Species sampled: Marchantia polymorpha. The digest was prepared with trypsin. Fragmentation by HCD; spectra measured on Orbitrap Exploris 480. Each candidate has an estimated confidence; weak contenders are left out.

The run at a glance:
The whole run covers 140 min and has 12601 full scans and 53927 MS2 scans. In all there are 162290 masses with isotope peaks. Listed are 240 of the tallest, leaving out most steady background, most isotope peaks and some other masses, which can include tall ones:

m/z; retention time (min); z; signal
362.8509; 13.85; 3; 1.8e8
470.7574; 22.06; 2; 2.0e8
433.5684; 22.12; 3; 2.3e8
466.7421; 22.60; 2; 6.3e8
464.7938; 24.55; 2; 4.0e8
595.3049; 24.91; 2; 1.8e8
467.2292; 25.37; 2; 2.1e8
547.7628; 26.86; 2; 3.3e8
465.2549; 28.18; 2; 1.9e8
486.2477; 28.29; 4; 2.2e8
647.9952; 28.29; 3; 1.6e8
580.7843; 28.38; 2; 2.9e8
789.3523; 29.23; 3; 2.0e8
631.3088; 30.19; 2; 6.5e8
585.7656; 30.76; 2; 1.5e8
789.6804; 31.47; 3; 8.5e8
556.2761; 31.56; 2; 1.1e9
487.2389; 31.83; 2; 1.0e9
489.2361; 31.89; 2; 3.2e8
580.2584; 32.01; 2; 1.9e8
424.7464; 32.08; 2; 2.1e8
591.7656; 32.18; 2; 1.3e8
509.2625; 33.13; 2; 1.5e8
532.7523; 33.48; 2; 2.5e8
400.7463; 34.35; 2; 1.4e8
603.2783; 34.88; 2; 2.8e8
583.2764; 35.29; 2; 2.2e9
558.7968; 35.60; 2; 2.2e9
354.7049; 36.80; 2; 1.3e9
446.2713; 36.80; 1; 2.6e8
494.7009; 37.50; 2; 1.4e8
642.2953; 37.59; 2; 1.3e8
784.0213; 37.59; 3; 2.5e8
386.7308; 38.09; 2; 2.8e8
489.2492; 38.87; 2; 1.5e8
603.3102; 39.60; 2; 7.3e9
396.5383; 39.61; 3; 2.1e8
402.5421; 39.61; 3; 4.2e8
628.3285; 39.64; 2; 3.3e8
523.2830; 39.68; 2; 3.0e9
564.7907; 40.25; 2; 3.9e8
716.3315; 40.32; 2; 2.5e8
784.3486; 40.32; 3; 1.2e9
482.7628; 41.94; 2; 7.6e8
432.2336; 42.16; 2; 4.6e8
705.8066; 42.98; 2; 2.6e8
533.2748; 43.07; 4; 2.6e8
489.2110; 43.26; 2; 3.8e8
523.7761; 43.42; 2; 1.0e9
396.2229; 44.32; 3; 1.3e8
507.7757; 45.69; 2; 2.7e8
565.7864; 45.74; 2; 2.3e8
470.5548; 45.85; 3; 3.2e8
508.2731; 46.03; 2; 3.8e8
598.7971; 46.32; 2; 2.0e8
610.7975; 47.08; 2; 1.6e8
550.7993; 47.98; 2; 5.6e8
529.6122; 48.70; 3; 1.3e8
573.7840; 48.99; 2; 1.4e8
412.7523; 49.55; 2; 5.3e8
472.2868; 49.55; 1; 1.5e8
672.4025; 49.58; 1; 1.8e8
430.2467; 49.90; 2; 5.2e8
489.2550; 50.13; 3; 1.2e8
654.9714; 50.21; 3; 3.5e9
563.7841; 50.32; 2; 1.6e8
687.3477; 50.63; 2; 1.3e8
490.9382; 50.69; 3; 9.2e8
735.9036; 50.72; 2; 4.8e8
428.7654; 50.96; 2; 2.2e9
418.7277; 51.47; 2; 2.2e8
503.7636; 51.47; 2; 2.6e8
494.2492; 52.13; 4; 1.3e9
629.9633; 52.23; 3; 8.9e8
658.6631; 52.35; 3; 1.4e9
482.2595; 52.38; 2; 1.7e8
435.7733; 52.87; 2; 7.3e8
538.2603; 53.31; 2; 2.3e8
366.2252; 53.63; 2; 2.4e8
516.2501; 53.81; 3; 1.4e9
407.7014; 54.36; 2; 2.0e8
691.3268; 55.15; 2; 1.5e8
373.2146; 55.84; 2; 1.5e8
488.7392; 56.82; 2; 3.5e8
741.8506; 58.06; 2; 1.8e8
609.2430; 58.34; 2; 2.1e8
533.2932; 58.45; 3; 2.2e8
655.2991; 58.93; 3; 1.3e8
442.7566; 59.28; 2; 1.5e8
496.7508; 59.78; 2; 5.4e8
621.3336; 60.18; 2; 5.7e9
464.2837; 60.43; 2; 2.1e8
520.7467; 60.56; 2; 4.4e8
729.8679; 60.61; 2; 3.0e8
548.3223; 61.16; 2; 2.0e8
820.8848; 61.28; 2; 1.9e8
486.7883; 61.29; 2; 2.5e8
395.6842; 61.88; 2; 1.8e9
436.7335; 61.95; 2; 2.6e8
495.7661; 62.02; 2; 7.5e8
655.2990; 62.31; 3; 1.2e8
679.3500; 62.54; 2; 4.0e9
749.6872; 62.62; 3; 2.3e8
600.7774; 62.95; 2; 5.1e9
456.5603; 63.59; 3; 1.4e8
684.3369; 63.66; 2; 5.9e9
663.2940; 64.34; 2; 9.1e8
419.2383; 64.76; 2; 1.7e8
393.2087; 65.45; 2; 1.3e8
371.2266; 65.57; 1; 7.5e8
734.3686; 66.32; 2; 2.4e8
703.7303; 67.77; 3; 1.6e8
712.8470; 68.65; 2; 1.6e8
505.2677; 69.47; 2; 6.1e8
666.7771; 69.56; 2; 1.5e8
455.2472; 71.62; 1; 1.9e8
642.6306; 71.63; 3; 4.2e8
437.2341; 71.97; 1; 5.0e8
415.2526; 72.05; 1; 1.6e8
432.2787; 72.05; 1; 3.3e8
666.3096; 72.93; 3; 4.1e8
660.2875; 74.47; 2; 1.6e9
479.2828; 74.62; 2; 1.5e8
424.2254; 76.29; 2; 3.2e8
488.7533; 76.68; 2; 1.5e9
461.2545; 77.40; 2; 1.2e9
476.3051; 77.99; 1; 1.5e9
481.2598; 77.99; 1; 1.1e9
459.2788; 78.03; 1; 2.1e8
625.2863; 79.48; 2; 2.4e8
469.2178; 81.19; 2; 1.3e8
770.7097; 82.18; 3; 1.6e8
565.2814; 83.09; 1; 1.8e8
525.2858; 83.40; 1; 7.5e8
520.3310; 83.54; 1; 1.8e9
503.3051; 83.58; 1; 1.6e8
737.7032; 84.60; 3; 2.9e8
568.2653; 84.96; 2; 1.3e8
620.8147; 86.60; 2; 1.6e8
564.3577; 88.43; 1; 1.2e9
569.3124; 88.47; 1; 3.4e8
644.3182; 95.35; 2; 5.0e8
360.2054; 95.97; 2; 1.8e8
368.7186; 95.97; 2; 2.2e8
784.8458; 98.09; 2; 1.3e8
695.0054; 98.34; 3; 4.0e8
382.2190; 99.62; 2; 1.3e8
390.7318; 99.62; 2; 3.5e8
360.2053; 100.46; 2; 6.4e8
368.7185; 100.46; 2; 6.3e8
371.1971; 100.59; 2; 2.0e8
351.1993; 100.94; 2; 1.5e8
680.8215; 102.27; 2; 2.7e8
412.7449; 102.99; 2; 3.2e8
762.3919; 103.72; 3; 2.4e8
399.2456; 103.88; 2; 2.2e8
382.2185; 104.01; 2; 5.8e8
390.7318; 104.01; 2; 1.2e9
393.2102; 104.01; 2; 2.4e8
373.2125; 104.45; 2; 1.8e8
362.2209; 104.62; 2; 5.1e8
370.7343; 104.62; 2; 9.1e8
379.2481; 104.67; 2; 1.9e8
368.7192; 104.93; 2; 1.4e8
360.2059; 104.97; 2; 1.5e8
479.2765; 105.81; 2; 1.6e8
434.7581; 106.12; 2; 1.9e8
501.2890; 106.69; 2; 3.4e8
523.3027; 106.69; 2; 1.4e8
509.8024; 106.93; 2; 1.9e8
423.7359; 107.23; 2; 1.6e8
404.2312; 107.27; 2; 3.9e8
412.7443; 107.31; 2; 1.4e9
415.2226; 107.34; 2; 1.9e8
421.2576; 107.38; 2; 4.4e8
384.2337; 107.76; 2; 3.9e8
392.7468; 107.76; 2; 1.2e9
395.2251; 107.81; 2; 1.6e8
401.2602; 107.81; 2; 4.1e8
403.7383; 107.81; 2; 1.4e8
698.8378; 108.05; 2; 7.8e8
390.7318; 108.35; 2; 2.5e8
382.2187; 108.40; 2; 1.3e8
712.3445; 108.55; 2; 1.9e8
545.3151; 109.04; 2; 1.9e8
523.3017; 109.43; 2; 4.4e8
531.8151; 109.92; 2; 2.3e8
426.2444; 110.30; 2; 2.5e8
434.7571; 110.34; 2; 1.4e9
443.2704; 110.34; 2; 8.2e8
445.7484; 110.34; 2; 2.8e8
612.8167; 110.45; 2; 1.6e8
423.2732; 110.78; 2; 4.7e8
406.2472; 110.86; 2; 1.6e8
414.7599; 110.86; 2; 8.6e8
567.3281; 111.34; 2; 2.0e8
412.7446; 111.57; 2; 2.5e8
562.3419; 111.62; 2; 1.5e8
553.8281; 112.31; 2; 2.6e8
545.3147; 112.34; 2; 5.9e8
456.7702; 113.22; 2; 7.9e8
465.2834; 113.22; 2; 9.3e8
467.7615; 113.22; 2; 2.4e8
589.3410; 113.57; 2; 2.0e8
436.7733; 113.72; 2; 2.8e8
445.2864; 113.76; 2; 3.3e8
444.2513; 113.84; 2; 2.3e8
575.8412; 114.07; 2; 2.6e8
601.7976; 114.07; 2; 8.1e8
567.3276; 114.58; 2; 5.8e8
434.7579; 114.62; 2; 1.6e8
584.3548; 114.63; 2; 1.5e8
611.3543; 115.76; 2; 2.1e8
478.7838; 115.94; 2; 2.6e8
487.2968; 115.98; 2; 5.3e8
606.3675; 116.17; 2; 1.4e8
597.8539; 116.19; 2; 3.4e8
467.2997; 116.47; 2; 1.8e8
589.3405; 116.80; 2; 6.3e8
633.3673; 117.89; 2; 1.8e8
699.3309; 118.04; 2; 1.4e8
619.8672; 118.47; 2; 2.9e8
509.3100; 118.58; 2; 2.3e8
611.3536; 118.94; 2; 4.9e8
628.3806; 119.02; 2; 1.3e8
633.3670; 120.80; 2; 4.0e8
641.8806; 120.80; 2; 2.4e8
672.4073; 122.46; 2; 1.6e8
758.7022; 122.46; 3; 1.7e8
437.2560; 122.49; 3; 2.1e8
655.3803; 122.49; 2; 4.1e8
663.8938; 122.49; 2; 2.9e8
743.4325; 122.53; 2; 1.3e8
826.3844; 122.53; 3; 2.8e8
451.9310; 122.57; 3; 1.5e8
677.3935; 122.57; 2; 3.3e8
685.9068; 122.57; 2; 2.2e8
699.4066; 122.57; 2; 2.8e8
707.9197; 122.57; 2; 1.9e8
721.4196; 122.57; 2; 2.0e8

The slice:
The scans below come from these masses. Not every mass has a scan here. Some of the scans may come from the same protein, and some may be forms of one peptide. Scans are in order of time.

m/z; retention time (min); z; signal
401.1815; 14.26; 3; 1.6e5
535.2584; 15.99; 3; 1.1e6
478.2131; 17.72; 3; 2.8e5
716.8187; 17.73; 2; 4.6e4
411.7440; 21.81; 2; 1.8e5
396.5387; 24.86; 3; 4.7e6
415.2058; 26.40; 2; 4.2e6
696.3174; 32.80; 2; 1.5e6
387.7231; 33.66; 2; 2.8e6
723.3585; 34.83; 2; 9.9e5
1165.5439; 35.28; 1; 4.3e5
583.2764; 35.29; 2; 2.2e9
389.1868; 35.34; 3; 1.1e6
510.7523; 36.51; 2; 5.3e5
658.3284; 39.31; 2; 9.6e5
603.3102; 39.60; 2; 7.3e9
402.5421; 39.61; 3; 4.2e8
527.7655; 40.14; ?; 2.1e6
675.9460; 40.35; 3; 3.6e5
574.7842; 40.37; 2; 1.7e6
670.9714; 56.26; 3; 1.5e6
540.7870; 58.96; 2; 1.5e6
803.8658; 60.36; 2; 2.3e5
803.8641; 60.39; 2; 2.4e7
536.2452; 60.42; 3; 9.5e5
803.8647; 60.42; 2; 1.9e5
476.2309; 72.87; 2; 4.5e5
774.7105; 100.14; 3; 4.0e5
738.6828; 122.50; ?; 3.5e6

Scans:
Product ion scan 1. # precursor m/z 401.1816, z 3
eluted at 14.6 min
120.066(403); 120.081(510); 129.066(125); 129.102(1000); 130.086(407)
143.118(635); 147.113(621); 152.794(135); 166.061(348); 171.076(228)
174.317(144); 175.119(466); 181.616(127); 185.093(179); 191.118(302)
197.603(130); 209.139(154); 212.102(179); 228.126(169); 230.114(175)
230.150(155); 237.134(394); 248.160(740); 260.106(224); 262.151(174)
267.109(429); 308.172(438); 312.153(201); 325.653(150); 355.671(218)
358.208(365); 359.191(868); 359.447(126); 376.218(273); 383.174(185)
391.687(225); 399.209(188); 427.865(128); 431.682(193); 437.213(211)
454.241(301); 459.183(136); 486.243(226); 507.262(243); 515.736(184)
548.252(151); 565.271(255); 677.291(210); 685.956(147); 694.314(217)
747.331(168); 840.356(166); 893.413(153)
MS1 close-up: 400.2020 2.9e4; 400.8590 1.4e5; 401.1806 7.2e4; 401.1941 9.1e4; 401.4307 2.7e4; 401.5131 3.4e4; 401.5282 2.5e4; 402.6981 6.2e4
Annotated peaks: -
Candidates, best first: not identified

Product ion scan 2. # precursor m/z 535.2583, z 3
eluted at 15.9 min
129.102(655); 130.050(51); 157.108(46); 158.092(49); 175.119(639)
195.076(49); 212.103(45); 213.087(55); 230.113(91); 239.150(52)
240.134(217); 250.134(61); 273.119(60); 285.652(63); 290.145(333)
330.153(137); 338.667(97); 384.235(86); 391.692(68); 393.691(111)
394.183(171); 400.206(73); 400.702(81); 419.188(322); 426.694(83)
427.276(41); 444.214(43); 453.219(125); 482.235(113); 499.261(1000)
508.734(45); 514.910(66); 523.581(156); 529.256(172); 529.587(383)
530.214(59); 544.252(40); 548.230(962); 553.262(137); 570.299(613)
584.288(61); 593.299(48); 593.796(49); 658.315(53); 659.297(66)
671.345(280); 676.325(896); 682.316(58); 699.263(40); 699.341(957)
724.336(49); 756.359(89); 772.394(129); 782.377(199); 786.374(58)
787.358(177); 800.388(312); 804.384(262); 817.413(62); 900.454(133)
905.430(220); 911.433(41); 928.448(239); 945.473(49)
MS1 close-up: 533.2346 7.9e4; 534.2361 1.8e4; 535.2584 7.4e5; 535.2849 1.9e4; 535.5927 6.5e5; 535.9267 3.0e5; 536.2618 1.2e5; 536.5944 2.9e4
Annotated peaks: 175.119 y1 +R; 290.145 y2 +D; 419.188 y3 +E; 548.230 y4 +E; 676.325 y5 +K; 338.667 y5(2+); 804.384 y6 +Q; 905.430 y7 +T; 453.219 y7(2+); 553.262 y9(2+) +AE; 724.336 y12(2+) +LND; 384.235 b3 +RLN; 499.261 b4 +D; 250.134 b4(2+); 570.299 b5 +A; 285.652 b5(2+); 699.341 b6 +E; 800.388 b7 +T; 400.702 b7(2+); 928.448 b8 +Q; 593.299 b10(2+) +KE; 157.108 y1-H2O; 158.092 y1-NH3; 273.119 y2-NH3; 658.315 y5-H2O; 659.297 y5-NH3; 330.153 y5-NH3(2+); 786.374 y6-H2O; 787.358 y6-NH3; 393.691 y6-H2O(2+); 394.183 y6-NH3(2+); 444.214 y7-H2O(2+); 508.734 y8-H2O(2+); 544.252 y9-H2O(2+); 482.235 b4-NH3; 682.316 b6-NH3; 782.377 b7-H2O; 391.692 b7-H2O(2+); 584.288 b10-H2O(2+); 671.345 a6; 772.394 a7; 900.454 a8; 529.256 parent-H2O(3+); 529.587 parent-NH3(3+); 212.103 int. TQ-H2O; 230.113 int. TQ; 593.796 b10(2+) isotope
Candidates, best first:
1) RLNDAETQKEEDR (99%)

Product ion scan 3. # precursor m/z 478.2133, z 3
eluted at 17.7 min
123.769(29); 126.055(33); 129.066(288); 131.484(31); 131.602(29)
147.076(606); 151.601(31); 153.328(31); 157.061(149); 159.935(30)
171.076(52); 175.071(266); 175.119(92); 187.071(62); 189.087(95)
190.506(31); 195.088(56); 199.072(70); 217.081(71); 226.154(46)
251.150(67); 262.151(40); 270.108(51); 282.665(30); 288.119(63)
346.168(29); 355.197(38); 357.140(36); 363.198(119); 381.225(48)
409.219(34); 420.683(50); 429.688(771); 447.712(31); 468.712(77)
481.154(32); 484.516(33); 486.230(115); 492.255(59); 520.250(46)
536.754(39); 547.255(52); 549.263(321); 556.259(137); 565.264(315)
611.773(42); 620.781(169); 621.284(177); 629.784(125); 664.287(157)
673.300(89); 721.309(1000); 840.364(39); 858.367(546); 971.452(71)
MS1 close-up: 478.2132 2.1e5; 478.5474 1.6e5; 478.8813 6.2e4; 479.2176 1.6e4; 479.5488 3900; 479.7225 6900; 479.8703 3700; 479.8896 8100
Annotated peaks: 175.119 y1 +R; 262.151 y2 +S; 363.198 y3 +T; 549.263 y5 +GE; 664.287 y6 +D; 721.309 y7 +G; 858.367 y8 +H; 429.688 y8(2+); 971.452 y9 +L; 486.230 y9(2+); 536.754 y10(2+) +T; 565.264 y11(2+) +G; 629.784 y12(2+) +E; 673.300 y13(2+) +S; 175.071 b2 +SS; 346.168 y3-NH3; 840.364 y8-H2O; 420.683 y8-H2O(2+); 556.259 y11-H2O(2+); 620.781 y12-H2O(2+); 157.061 b2-H2O; 147.076 a2; 171.076 int. TS-H2O; 187.071 int. EG; 189.087 int. TS; 195.088 int. HG; 199.072 int. SE-H2O; 217.081 int. SE; 251.150 int. LH; 270.108 int. EGT-H2O; 288.119 int. EGT; 409.219 int. GTLH; 621.284 y12-H2O(2+) isotope
Candidates, best first:
1) SSEGTLHGDGETSR (99%)

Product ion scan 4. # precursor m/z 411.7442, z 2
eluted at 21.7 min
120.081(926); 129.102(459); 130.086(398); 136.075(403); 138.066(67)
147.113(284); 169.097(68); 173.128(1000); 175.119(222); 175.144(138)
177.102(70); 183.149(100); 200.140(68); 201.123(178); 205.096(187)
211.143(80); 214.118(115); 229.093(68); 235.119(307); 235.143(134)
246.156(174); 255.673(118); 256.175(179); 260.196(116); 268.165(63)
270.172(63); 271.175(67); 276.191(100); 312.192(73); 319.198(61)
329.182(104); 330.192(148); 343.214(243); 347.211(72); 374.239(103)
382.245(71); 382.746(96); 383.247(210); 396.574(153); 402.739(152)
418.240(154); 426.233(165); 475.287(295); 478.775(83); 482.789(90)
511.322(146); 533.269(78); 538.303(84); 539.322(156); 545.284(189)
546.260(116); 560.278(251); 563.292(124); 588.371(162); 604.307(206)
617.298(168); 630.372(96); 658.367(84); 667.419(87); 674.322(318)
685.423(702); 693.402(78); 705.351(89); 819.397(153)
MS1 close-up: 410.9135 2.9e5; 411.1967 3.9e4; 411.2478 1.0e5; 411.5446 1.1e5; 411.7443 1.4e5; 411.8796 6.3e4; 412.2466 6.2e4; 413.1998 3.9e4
Annotated peaks: 147.113 y1 +K; 260.196 y2 +L; 374.239 y3 +N; 475.287 y4 +T; 588.371 y5 +L; 685.423 y6 +P; 343.214 y6(2+); 235.119 b2 +HP; 563.292 b5 +LTN; 129.102 y1-H2O; 130.086 y1-NH3; 667.419 y6-H2O; 330.192 b3-H2O; 545.284 b5-H2O; 658.367 b6-H2O; 402.739 parent-H2O(2+); 312.192 int. PLT; 329.182 int. LTN; 426.233 int. PLTN; 539.322 int. PLTNL
Candidates, best first:
1) HPLTNLK (99%)

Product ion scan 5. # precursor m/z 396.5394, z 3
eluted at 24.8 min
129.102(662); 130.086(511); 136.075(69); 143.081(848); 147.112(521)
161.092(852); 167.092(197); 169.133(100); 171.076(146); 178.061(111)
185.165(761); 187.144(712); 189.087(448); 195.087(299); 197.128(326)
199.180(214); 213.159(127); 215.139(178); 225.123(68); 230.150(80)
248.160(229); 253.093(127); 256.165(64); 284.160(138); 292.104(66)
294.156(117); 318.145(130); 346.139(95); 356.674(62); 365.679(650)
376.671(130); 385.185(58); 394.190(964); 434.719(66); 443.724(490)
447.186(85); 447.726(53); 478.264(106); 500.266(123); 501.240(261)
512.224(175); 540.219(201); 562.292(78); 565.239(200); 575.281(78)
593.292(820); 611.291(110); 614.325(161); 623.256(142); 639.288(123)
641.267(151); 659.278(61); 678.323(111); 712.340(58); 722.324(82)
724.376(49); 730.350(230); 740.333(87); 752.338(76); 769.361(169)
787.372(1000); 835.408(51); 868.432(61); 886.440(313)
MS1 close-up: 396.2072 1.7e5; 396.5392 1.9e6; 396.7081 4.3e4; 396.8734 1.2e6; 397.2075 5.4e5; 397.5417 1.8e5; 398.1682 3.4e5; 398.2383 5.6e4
Annotated peaks: 147.112 y1 +K; 248.160 y2 +T; 478.264 y4 +T(-h2o)F; 593.292 y5 +D; 730.350 y6 +H; 365.679 y6(2+); 787.372 y7 +G; 394.190 y7(2+); 886.440 y8 +V; 443.724 y8(2+); 500.266 y9(2+) +L; 189.087 b2 +ST; 129.102 y1-H2O; 130.086 y1-NH3; 230.150 y2-H2O; 575.281 y5-H2O; 712.340 y6-H2O; 356.674 y6-H2O(2+); 769.361 y7-H2O; 385.185 y7-H2O(2+); 868.432 y8-H2O; 434.719 y8-H2O(2+); 171.076 b2-H2O; 284.160 b3-H2O; 161.092 a2; 167.092 int. GH-CO; 185.165 int. LV-CO; 187.144 int. TL-CO; 195.087 int. GH; 197.128 int. TL-H2O; 213.159 int. LV; 215.139 int. TL; 253.093 int. HD; 294.156 int. VGH; 346.139 int. DT(-h2o)F; 447.186 int. DT(-h2o)FT
Candidates, best first:
1) STLVGHDT(-h2o)FTK (75%)
2) STLVGHD(-h2o)TFTK (10%)
The site of the modification is ambiguous.

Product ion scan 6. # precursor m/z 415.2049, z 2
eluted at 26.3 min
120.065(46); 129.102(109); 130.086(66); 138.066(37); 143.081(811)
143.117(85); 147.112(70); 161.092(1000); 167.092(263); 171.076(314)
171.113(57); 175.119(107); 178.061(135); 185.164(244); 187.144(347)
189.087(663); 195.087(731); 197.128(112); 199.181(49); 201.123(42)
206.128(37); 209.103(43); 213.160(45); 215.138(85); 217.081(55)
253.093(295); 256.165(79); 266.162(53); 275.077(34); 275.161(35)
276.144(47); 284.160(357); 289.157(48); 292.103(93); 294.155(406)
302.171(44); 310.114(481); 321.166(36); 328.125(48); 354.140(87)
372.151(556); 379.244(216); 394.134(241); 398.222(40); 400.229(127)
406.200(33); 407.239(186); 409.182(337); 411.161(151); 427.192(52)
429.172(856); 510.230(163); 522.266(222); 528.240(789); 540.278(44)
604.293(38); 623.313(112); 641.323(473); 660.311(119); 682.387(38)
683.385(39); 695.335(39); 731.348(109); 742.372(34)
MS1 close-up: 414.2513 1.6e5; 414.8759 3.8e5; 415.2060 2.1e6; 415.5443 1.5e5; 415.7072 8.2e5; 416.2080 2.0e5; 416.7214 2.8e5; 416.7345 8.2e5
Annotated peaks: 120.065 y1 +T; 372.151 y3 +HD; 429.172 y4 +G; 528.240 y5 +V; 641.323 y6 +L; 321.166 y6(2+); 742.372 y7 +T; 189.087 b2 +ST; 302.171 b3 +L; 217.081 y2-H2O; 354.140 y3-H2O; 411.161 y4-H2O; 510.230 y5-H2O; 623.313 y6-H2O; 171.076 b2-H2O; 284.160 b3-H2O; 289.157 b6-H2O(2+); 161.092 a2; 406.200 parent-H2O(2+); 167.092 int. GH-CO; 185.164 int. LV-CO; 187.144 int. TL-CO; 195.087 int. GH; 197.128 int. TL-H2O; 213.160 int. LV; 215.138 int. TL; 253.093 int. HD; 294.155 int. VGH; 310.114 int. GHD; 407.239 int. LVGH; 409.182 int. VGHD
Candidates, best first:
1) STLVGHDT (99%)

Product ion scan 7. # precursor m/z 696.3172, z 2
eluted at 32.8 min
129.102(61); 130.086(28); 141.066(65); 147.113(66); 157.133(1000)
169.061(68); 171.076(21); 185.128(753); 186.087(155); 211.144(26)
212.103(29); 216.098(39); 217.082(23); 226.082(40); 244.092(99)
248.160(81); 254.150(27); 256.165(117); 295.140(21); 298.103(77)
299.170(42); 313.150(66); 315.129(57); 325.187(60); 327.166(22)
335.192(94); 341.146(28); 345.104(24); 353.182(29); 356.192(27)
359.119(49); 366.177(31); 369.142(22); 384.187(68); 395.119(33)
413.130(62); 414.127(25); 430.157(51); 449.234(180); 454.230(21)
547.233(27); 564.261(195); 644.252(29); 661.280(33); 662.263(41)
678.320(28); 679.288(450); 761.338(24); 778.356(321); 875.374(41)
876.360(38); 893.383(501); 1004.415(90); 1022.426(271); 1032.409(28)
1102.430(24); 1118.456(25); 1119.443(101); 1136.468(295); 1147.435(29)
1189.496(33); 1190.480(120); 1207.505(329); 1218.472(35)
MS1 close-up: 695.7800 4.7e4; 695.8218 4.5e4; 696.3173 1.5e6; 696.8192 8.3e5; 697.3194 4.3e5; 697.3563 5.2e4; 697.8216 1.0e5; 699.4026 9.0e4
Annotated peaks: 147.113 y1 +K; 248.160 y2 +T; 335.192 y3 +S; 449.234 y4 +N; 564.261 y5 +D; 679.288 y6 +D; 778.356 y7 +V; 893.383 y8 +D; 1022.426 y9 +E; 1136.468 y10 +N; 1207.505 y11 +A; 185.128 b2 +AL; 256.165 b3 +A; 129.102 y1-H2O; 130.086 y1-NH3; 547.233 y5-NH3; 661.280 y6-H2O; 662.263 y6-NH3; 875.374 y8-H2O; 876.360 y8-NH3; 1004.415 y9-H2O; 1118.456 y10-H2O; 1119.443 y10-NH3; 1189.496 y11-H2O; 1190.480 y11-NH3; 353.182 b4-NH3; 157.133 a2; 186.087 int. AN; 216.098 int. NE-CO; 226.082 int. NE-H2O; 244.092 int. NE; 299.170 int. LAN; 315.129 int. ANE; 345.104 int. DDN; 359.119 int. NED; 430.157 int. ANED
Candidates, best first:
1) ALANEDVDDNSTK (99%)

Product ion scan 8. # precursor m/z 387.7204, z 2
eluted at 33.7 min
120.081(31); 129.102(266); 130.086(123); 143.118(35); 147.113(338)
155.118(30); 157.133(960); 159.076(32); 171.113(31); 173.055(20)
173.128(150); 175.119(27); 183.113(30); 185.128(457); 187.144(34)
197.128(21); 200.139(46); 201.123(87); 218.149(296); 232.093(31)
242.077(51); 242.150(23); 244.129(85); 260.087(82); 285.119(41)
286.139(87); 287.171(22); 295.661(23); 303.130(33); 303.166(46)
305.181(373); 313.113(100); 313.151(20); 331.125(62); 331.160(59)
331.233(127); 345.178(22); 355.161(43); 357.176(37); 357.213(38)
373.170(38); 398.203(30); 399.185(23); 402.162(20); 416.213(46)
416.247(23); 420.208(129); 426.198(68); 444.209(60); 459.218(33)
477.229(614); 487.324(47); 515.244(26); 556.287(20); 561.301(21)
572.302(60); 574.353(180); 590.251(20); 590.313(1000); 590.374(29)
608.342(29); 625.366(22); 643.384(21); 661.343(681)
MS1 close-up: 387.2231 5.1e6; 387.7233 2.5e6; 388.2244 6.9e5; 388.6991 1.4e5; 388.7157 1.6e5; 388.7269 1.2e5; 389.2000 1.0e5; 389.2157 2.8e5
Annotated peaks: 147.113 y1 +K; 218.149 y2 +A; 305.181 y3 +S; 420.208 y4 +D; 477.229 y5 +G; 590.313 y6 +L; 295.661 y6(2+); 185.128 b2 +LA; 129.102 y1-H2O; 130.086 y1-NH3; 200.139 y2-H2O; 201.123 y2-NH3; 287.171 y3-H2O; 459.218 y5-H2O; 572.302 y6-H2O; 157.133 a2; 143.118 int. LG-CO; 159.076 int. SA; 171.113 int. LG; 173.055 int. GD; 242.077 int. GDS-H2O; 242.150 int. ALG; 260.087 int. GDS; 286.139 int. LGD; 331.125 int. GDSA; 357.176 int. ALGD; 373.170 int. LGDS
Candidates, best first:
1) LALGDSAK (99%)

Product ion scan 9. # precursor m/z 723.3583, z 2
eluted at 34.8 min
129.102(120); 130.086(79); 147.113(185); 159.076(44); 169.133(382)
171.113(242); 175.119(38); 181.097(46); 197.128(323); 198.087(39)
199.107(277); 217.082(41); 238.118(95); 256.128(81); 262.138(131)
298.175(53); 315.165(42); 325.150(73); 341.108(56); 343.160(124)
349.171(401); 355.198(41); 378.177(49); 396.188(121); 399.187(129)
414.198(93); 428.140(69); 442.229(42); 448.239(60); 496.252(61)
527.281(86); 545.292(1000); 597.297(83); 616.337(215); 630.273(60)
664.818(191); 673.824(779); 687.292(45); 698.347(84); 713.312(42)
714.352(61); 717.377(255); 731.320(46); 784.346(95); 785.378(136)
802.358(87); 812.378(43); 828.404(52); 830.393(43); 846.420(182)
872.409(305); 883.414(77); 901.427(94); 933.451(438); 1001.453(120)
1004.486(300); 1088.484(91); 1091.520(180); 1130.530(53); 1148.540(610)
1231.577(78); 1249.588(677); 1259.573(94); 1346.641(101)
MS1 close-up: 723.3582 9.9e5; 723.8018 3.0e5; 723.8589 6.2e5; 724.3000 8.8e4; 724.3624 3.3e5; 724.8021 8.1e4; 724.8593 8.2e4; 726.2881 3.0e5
Annotated peaks: 147.113 y1 +K; 262.138 y2 +D; 349.171 y3 +S; 448.239 y4 +V; 545.292 y5 +P; 717.377 y7 +TA; 846.420 y8 +E; 933.451 y9 +S; 1004.486 y10 +A; 1091.520 y11 +S; 1148.540 y12 +G; 1249.588 y13 +T; 1346.641 y14 +P; 673.824 y14(2+); 197.128 b2 +VP; 298.175 b3 +T; 355.198 b4 +G; 442.229 b5 +S; 830.393 b9; 901.427 b10 +A; 129.102 y1-H2O; 130.086 y1-NH3; 527.281 y5-H2O; 828.404 y8-H2O; 1130.530 y12-H2O; 1231.577 y13-H2O; 664.818 y14-H2O(2+); 812.378 b9-H2O; 883.414 b10-H2O; 169.133 a2; 714.352 parent-H2O(2+); 159.076 int. TG; 171.113 int. PT-CO; 181.097 int. PT-H2O; 199.107 int. PT; 217.082 int. SE; 238.118 int. PTG-H2O; 256.128 int. PTG; 343.160 int. PTGS; 399.187 int. ETAP; 414.198 int. PTGSA
Candidates, best first:
1) VPTGSASETAPVSDK (99%)

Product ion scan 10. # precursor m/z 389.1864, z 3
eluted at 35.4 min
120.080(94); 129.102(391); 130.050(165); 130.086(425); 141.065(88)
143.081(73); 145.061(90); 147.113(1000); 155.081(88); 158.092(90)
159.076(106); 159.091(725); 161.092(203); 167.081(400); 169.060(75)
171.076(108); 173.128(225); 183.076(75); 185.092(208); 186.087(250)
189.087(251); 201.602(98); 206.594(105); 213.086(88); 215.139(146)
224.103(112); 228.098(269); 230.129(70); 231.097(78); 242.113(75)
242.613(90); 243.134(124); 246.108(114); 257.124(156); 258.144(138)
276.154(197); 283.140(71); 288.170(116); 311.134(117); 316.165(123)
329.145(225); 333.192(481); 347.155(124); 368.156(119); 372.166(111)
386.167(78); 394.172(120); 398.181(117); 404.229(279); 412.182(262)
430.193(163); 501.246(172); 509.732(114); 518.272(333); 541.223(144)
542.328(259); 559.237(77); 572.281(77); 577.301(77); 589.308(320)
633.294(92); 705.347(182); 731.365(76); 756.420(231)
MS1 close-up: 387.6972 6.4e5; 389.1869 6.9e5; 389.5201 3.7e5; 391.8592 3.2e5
Annotated peaks: 147.113 y1 +K; 333.192 y2 +W; 404.229 y3 +A; 518.272 y4 +N; 589.308 y5 +A; 189.087 b2 +TS; 246.108 b3 +G; 347.155 b4 +T; 129.102 y1-H2O; 130.086 y1-NH3; 316.165 y2-NH3; 501.246 y4-NH3; 572.281 y5-NH3; 171.076 b2-H2O; 228.098 b3-H2O; 329.145 b4-H2O; 430.193 b5-H2O; 559.237 b6-H2O; 161.092 a2; 141.065 int. GT-H2O; 145.061 int. SG; 158.092 int. AN-CO; 159.076 int. GT; 186.087 int. AN; 213.086 int. TE-H2O; 231.097 int. TE; 257.124 int. ANA; 372.166 int. NAW; 386.167 int. EANA; 159.091 imm. W
Candidates, best first:
1) TSGTTEANAWK (99%)

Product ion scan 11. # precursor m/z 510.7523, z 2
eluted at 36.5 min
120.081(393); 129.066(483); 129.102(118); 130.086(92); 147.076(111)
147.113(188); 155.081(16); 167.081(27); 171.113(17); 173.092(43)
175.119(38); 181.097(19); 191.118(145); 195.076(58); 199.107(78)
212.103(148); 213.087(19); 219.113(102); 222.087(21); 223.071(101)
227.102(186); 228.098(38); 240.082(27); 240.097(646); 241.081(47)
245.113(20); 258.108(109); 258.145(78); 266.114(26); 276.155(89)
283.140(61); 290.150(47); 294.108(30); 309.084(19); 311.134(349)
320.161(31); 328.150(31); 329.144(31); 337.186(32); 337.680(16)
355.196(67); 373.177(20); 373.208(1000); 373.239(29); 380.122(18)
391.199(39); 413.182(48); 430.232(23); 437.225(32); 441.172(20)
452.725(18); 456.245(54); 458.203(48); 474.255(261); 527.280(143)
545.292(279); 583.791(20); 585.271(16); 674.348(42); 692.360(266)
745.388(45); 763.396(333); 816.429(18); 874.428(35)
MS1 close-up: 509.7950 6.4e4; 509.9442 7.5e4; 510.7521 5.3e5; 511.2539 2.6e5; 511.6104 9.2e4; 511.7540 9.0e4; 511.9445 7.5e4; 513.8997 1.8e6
Annotated peaks: 147.113 y1 +K; 276.155 y2 +E; 373.208 y3 +P; 474.255 y4 +T; 545.292 y5 +A; 692.360 y6 +F; 763.396 y7 +A; 258.108 b2 +EQ; 329.144 b3 +A; 129.102 y1-H2O; 130.086 y1-NH3; 258.145 y2-H2O; 355.196 y3-H2O; 456.245 y4-H2O; 527.280 y5-H2O; 674.348 y6-H2O; 337.680 y6-H2O(2+); 745.388 y7-H2O; 874.428 y8-NH3; 437.225 y8-H2O(2+); 240.097 b2-H2O; 241.081 b2-NH3; 311.134 b3-H2O; 458.203 b4-H2O; 155.081 int. AT-H2O; 171.113 int. TP-CO; 173.092 int. AT; 181.097 int. TP-H2O; 191.118 int. AF-CO; 199.107 int. TP; 219.113 int. AF; 227.102 int. PE; 290.150 int. AFA; 320.161 int. FAT; 328.150 int. TPE; 391.199 int. AFAT; 120.081 imm. F
Candidates, best first:
1) EQAFATPEK (99%)

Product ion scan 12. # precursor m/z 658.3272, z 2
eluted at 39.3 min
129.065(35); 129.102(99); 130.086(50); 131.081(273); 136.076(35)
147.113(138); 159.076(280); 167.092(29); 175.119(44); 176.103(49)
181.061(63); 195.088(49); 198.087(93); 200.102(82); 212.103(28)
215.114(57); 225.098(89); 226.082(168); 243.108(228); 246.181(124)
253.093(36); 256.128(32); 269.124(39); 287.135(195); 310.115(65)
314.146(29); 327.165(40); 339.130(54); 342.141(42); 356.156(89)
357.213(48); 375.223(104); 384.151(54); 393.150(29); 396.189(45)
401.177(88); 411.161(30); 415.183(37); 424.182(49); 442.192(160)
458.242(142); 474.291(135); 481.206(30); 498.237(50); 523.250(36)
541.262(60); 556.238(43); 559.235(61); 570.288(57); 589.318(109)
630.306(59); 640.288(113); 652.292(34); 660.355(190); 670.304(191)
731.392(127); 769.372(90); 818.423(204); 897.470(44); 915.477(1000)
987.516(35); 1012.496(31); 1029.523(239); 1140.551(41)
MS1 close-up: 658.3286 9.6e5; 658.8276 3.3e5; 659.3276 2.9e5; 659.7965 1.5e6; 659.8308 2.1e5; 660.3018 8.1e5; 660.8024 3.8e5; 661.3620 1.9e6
Annotated peaks: 147.113 y1 +K; 246.181 y2 +V; 375.223 y3 +E; 474.291 y4 +V; 589.318 y5 +D; 660.355 y6 +A; 731.392 y7 +A; 818.423 y8 +S; 915.477 y9 +P; 458.242 y9(2+); 1029.523 y10 +N; 159.076 b2 +SA; 287.135 b3 +Q; 401.177 b4 +N; 129.102 y1-H2O; 130.086 y1-NH3; 357.213 y3-H2O; 897.470 y9-H2O; 1012.496 y10-NH3; 1140.551 y11-NH3; 570.288 y11-H2O(2+); 269.124 b3-H2O; 384.151 b4-NH3; 481.206 b5-NH3; 131.081 a2; 200.102 int. AQ; 212.103 int. NP; 215.114 int. QN-CO; 243.108 int. QN; 256.128 int. PSA; 314.146 int. AQN; 327.165 int. PSAA; 415.183 int. ADVE; 442.192 int. PSAAD; 541.262 int. PSAADV
Candidates, best first:
1) SAQNPSAADVEVK (99%)

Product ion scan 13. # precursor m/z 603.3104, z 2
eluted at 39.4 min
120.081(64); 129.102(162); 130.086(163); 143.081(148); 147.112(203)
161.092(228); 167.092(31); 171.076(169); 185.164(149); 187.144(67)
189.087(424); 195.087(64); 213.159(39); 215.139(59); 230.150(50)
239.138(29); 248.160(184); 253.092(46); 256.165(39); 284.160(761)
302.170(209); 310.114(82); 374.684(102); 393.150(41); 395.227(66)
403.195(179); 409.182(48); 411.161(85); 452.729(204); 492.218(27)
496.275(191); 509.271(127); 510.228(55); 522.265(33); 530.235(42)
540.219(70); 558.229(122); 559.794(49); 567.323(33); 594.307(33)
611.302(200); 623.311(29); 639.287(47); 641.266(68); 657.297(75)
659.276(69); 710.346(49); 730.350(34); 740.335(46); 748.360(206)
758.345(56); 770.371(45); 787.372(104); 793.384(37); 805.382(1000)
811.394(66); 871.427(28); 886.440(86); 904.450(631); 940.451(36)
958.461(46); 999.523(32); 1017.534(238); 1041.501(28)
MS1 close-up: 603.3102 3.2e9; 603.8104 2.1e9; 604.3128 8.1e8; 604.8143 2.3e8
Against scan 6, this peptide measures about 376.21 Da heavier. The peaks in common include scan 6's b2 and b3. Moved by the same mass: scan 6's y1 to 496.275 (y4 here), y3 to 748.360 (y6 here), y4 to 805.382 (y7 here), y5 to 904.450 (y8 here), y6 to 1017.534 (y9 here).
Annotated peaks: 147.112 y1 +K; 248.160 y2 +T; 395.227 y3 +F; 496.275 y4 +T; 611.302 y5 +D; 748.360 y6 +H; 374.684 y6(2+); 805.382 y7 +G; 403.195 y7(2+); 904.450 y8 +V; 452.729 y8(2+); 1017.534 y9 +L; 509.271 y9(2+); 559.794 y10(2+) +T; 189.087 b2 +ST; 302.170 b3 +L; 710.346 b7; 811.394 b8 +T; 958.461 b9 +F; 129.102 y1-H2O; 130.086 y1-NH3; 230.150 y2-H2O; 730.350 y6-H2O; 787.372 y7-H2O; 886.440 y8-H2O; 999.523 y9-H2O; 171.076 b2-H2O; 284.160 b3-H2O; 793.384 b8-H2O; 940.451 b9-H2O; 1041.501 b10-H2O; 161.092 a2; 594.307 parent-H2O(2+); 167.092 int. GH-CO; 185.164 int. LV-CO; 187.144 int. TL-CO; 195.087 int. GH; 213.159 int. LV; 215.139 int. TL; 253.092 int. HD; 310.114 int. GHD; 409.182 int. VGHD; 411.161 int. GHDT; 120.081 imm. F
Candidates, best first:
1) STLVGHDTFTK (99%)

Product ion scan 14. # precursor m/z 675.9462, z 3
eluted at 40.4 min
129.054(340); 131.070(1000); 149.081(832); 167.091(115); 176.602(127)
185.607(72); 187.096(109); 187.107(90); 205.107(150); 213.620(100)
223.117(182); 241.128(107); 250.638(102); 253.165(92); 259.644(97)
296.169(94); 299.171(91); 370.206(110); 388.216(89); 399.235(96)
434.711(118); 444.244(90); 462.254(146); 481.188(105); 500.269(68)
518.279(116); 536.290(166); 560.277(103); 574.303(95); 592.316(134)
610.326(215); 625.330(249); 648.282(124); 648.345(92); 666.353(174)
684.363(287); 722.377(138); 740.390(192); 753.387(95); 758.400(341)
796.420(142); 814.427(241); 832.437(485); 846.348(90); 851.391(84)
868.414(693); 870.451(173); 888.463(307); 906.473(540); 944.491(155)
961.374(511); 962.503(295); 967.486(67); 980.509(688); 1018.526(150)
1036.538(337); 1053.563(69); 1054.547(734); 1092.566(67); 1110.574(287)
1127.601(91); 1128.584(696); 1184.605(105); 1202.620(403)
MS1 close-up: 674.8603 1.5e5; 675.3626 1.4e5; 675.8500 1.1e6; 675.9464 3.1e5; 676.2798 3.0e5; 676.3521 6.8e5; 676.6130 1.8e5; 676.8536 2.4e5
Annotated peaks: 648.282 y5; 399.235 b3 +LRE; 625.330 b5 +PE; 753.387 b6 +Q; 868.414 b7 +D; 434.711 b7(2+); 967.486 b8 +V; 846.348 y7-H3PO4; 961.374 y8-H3PO4; 481.188 y8-H3PO4(2+); 253.165 b2-NH3; 851.391 b7-NH3
Candidates, best first:
1) LREPEQDVDS(ph)EDEQEK (85%)

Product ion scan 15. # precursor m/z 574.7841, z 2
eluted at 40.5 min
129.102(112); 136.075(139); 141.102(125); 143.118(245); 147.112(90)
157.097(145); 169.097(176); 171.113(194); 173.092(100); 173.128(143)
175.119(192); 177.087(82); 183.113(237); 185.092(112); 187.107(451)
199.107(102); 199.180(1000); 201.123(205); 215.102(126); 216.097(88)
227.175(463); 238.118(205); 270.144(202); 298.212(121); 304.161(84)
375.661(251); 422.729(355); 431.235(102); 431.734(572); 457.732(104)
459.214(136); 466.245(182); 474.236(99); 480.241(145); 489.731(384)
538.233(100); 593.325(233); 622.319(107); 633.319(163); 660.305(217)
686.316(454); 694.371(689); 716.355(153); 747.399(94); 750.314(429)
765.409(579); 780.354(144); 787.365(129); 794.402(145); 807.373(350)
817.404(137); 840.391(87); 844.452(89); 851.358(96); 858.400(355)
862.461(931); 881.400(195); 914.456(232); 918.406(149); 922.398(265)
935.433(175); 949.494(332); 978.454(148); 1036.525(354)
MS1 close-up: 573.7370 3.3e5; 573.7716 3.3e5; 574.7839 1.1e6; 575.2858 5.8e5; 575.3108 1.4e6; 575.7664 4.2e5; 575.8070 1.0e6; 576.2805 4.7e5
Annotated peaks: 175.119 y1 +R; 304.161 y2 +E; 633.319 y5 +SLE; 780.354 y6 +M(ox); 881.400 y7 +T; 978.454 y8 +P; 489.731 y8(2+); 171.113 b2 +AV; 716.355 y6-CH4SO; 817.404 y7-CH4SO; 914.456 y8-CH4SO; 457.732 y8-CH4SO(2+); 143.118 a2
Candidates, best first:
1) AVPTM(ox)SLEER (90%)

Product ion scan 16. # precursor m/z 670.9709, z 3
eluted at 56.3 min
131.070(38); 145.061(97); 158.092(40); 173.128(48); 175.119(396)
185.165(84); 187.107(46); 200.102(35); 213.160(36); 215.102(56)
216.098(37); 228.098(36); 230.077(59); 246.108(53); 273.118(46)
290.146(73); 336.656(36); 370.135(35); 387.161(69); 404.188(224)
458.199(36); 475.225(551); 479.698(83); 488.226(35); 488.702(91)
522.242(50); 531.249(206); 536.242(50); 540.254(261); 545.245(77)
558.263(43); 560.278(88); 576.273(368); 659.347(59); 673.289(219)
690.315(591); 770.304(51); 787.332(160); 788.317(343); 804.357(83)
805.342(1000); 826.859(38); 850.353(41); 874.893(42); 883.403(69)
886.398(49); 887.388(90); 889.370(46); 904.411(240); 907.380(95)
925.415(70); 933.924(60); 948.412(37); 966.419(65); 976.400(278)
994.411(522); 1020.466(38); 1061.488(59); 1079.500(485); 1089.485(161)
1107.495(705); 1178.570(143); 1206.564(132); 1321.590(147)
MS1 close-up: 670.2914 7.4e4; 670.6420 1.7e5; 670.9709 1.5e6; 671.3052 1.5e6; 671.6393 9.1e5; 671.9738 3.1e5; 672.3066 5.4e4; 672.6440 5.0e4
Annotated peaks: -
Candidates, best first: no confident match

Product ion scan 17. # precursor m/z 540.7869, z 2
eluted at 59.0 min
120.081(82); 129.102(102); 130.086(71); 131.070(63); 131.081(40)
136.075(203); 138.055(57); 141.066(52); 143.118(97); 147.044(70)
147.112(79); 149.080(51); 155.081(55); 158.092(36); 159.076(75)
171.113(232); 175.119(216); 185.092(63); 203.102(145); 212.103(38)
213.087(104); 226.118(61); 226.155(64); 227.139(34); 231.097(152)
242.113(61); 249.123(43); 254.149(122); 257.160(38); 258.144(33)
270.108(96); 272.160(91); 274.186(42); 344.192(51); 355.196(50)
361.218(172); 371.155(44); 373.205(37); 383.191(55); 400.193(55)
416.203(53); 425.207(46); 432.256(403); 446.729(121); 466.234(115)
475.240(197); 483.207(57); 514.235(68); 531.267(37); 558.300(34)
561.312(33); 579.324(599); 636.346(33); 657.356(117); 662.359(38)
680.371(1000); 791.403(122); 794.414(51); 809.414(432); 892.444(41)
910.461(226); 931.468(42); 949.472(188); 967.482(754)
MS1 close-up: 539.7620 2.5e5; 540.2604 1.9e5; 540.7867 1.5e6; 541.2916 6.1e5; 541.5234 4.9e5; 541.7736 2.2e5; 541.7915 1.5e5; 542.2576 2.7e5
Annotated peaks: 175.119 y1 +R; 274.186 y2 +V; 361.218 y3 +S; 432.256 y4 +A; 579.324 y5 +F; 680.371 y6 +T; 809.414 y7 +E; 910.461 y8 +T; 967.482 y9 +G; 171.113 b2 +LG; 272.160 b3 +T; 158.092 y1-NH3; 257.160 y2-NH3; 344.192 y3-NH3; 561.312 y5-H2O; 662.359 y6-H2O; 791.403 y7-H2O; 892.444 y8-H2O; 446.729 y8-H2O(2+); 949.472 y9-H2O; 475.240 y9-H2O(2+); 254.149 b3-H2O; 383.191 b4-H2O; 143.118 a2; 131.081 int. GT-CO; 141.066 int. GT-H2O; 159.076 int. GT; 203.102 int. TE-CO; 213.087 int. TE-H2O; 231.097 int. TE; 249.123 int. TF; 258.144 int. ASV; 120.081 imm. F
Candidates, best first:
1) LGTETFASVR (99%)

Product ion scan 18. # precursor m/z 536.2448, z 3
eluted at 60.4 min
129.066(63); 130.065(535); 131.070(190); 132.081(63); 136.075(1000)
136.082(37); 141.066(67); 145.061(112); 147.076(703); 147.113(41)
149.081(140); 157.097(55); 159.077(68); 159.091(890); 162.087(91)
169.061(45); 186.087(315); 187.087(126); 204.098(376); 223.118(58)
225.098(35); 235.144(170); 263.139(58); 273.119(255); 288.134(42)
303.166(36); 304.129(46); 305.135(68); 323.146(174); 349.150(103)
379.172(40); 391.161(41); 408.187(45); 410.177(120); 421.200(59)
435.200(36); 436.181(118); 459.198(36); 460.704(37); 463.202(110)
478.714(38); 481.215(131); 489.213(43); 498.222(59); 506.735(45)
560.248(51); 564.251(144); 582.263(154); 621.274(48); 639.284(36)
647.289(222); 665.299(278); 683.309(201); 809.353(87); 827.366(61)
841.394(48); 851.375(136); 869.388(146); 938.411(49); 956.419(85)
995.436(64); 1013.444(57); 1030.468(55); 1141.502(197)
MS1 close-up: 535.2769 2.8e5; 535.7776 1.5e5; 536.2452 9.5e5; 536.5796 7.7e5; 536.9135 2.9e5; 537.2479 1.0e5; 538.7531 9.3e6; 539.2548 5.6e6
Annotated peaks: 147.076 y2 +GA; 204.098 y3 +G; 303.166 y4 +V; 186.087 b2 +NA; 323.146 b3 +H; 410.177 b4 +S; 481.215 b5 +A; 582.263 b6 +T; 683.309 b7 +T; 869.388 b8 +W; 435.200 b8(2+); 956.419 b9 +S; 478.714 b9(2+); 1013.444 b10 +G; 1141.502 b11 +Q; 129.066 y2-H2O; 169.061 b2-NH3; 305.135 b3-H2O; 463.202 b5-H2O; 564.251 b6-H2O; 665.299 b7-H2O; 851.375 b8-H2O; 938.411 b9-H2O; 995.436 b10-H2O; 498.222 b10-H2O(2+); 841.394 a8; 141.066 int. SA-H2O; 145.061 int. SG; 157.097 int. VG; 159.077 int. SA; 225.098 int. HS; 235.144 int. YV-CO; 263.139 int. YV; 273.119 int. SGQ; 288.134 int. TW; 349.150 int. GQY; 436.181 int. SGQY; 459.198 int. WSGQ; 136.075 imm. Y; 159.091 imm. W
Candidates, best first:
1) NAHSATTWSGQYVGGA (99%)

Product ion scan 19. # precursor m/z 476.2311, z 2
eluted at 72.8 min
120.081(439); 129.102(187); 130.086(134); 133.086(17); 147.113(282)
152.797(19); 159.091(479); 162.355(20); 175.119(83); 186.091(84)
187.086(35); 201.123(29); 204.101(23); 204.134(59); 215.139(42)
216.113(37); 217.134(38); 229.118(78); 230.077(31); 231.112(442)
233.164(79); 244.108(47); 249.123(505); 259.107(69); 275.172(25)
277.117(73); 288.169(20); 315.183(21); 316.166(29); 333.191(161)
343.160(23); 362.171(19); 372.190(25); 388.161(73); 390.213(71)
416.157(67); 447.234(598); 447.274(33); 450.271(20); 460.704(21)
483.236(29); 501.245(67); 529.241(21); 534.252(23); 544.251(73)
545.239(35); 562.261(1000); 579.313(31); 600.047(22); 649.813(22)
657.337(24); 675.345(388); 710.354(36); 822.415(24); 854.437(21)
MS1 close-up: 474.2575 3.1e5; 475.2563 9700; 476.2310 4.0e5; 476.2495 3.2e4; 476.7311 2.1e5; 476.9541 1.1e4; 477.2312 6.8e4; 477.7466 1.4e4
Annotated peaks: 147.113 y1 +K; 333.191 y2 +W; 390.213 y3 +G; 447.234 y4 +G; 675.345 y6 +ID; 822.415 y7 +F; 277.117 b2 +EF; 129.102 y1-H2O; 130.086 y1-NH3; 315.183 y2-H2O; 316.166 y2-NH3; 545.239 y5-NH3; 657.337 y6-H2O; 259.107 b2-H2O; 372.190 b3-H2O; 249.123 a2; 201.123 int. ID-CO; 216.113 int. GW-CO; 229.118 int. ID; 230.077 int. DGG; 244.108 int. GW; 343.160 int. IDGG; 416.157 int. DGGW; 120.081 imm. F; 159.091 imm. W
Candidates, best first:
1) EFIDGGWK (99%)

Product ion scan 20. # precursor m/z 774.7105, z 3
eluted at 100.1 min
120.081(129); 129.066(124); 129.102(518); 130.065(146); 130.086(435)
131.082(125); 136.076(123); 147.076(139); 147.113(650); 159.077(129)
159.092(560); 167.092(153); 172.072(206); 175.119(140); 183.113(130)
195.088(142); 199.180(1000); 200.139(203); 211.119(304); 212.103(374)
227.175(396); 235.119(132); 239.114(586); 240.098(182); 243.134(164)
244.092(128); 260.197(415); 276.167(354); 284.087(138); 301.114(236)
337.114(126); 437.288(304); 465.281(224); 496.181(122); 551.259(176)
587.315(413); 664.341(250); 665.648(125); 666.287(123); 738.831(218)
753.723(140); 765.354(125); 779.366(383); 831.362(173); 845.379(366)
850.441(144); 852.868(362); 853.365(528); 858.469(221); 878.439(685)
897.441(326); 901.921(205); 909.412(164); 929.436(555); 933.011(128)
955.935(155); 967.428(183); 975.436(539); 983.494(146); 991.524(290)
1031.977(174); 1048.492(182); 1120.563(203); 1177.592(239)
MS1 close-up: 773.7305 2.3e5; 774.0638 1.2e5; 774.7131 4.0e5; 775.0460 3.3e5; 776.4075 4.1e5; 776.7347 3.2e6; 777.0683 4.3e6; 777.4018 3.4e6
Annotated peaks: -
Candidates, best first: unknown

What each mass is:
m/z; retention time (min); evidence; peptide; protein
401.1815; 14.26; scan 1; unknown; -
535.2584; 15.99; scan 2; RLNDAETQKEEDR; ZFYVE26-like TPR repeats domain-containing protein (A0A176W3S7)
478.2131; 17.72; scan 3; SSEGTLHGDGETSR; ZFYVE26-like TPR repeats domain-containing protein (A0A176W3S7)
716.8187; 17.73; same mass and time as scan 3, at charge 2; SSEGTLHGDGETSR; ZFYVE26-like TPR repeats domain-containing protein (A0A176W3S7)
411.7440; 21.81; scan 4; HPLTNLK; AAA+ ATPase domain-containing protein (A0A176WL01)
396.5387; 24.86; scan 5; STLVGHDT(-h2o)FTK (site uncertain); Streptavidin (P22629) of Streptomyces avidinii, a contaminant
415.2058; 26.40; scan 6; STLVGHDT; Streptavidin (P22629) of Streptomyces avidinii, a contaminant
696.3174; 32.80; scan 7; ALANEDVDDNSTK; ZFYVE26-like TPR repeats domain-containing protein (A0A176W3S7)
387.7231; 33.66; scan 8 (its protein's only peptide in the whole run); LALGDSAK; PGG domain-containing protein (A0AAF6BX00) (rests on one peptide)
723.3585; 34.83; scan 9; VPTGSASETAPVSDK; ZFYVE26-like TPR repeats domain-containing protein (A0A176W3S7)
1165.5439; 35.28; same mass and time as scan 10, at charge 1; TSGTTEANAWK; Streptavidin (P22629) of Streptomyces avidinii, a contaminant
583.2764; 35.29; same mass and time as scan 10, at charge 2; TSGTTEANAWK; Streptavidin (P22629) of Streptomyces avidinii, a contaminant
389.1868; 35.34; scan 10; TSGTTEANAWK; Streptavidin (P22629) of Streptomyces avidinii, a contaminant
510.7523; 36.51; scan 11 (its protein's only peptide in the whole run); EQAFATPEK; Conserved oligomeric Golgi complex subunit 3 (A0A176VZ63) (rests on one peptide)
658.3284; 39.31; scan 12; SAQNPSAADVEVK; RanBD1 domain-containing protein (A0A176W639)
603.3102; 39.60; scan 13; STLVGHDTFTK; Streptavidin (P22629) of Streptomyces avidinii, a contaminant
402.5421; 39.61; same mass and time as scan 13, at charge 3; STLVGHDTFTK; Streptavidin (P22629) of Streptomyces avidinii, a contaminant
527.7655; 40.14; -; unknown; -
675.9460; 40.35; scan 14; LREPEQDVDS(ph)EDEQEK; ZFYVE26-like TPR repeats domain-containing protein (A0A176W3S7)
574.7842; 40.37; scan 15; AVPTM(ox)SLEER; AAA+ ATPase domain-containing protein (A0A176WL01)
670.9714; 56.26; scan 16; unknown; -
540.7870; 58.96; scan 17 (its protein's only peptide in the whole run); LGTETFASVR; starch synthase (A0A176WHZ6) (rests on one peptide)
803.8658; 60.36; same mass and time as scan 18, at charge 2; NAHSATTWSGQYVGGA; Streptavidin (P22629) of Streptomyces avidinii, a contaminant
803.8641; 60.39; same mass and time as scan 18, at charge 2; NAHSATTWSGQYVGGA; Streptavidin (P22629) of Streptomyces avidinii, a contaminant
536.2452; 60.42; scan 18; NAHSATTWSGQYVGGA; Streptavidin (P22629) of Streptomyces avidinii, a contaminant
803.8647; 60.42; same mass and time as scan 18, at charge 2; NAHSATTWSGQYVGGA; Streptavidin (P22629) of Streptomyces avidinii, a contaminant
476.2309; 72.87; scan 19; EFIDGGWK; RanBD1 domain-containing protein (A0A176W639)
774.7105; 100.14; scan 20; unknown; -
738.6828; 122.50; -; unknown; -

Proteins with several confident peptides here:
- Scans 2, 3, 7, 9 and 14: 5 peptides of ZFYVE26-like TPR repeats domain-containing protein (AXG93_4193s1000, A0A176W3S7). These scans cover residues 325-338, 344-358, 1335-1347, 1621-1633 and 1640-1655 of its 2862 residues.
- Scans 4 and 15: 2 peptides of AAA+ ATPase domain-containing protein (AXG93_3559s1040, A0A176WL01). These scans cover residues 169-178 and 212-218 of its 988 residues.
- Scans 5, 6, 10, 13 and 18: 4 peptides of Streptavidin (P22629, Streptomyces avidinii), a common contaminant. These scans cover residues 109-124 and 135-156 of its 183 residues.
- Scans 12 and 19: 2 peptides of RanBD1 domain-containing protein (AXG93_2175s1310, A0A176W639). These scans cover residues 99-111 and 366-373 of its 526 residues.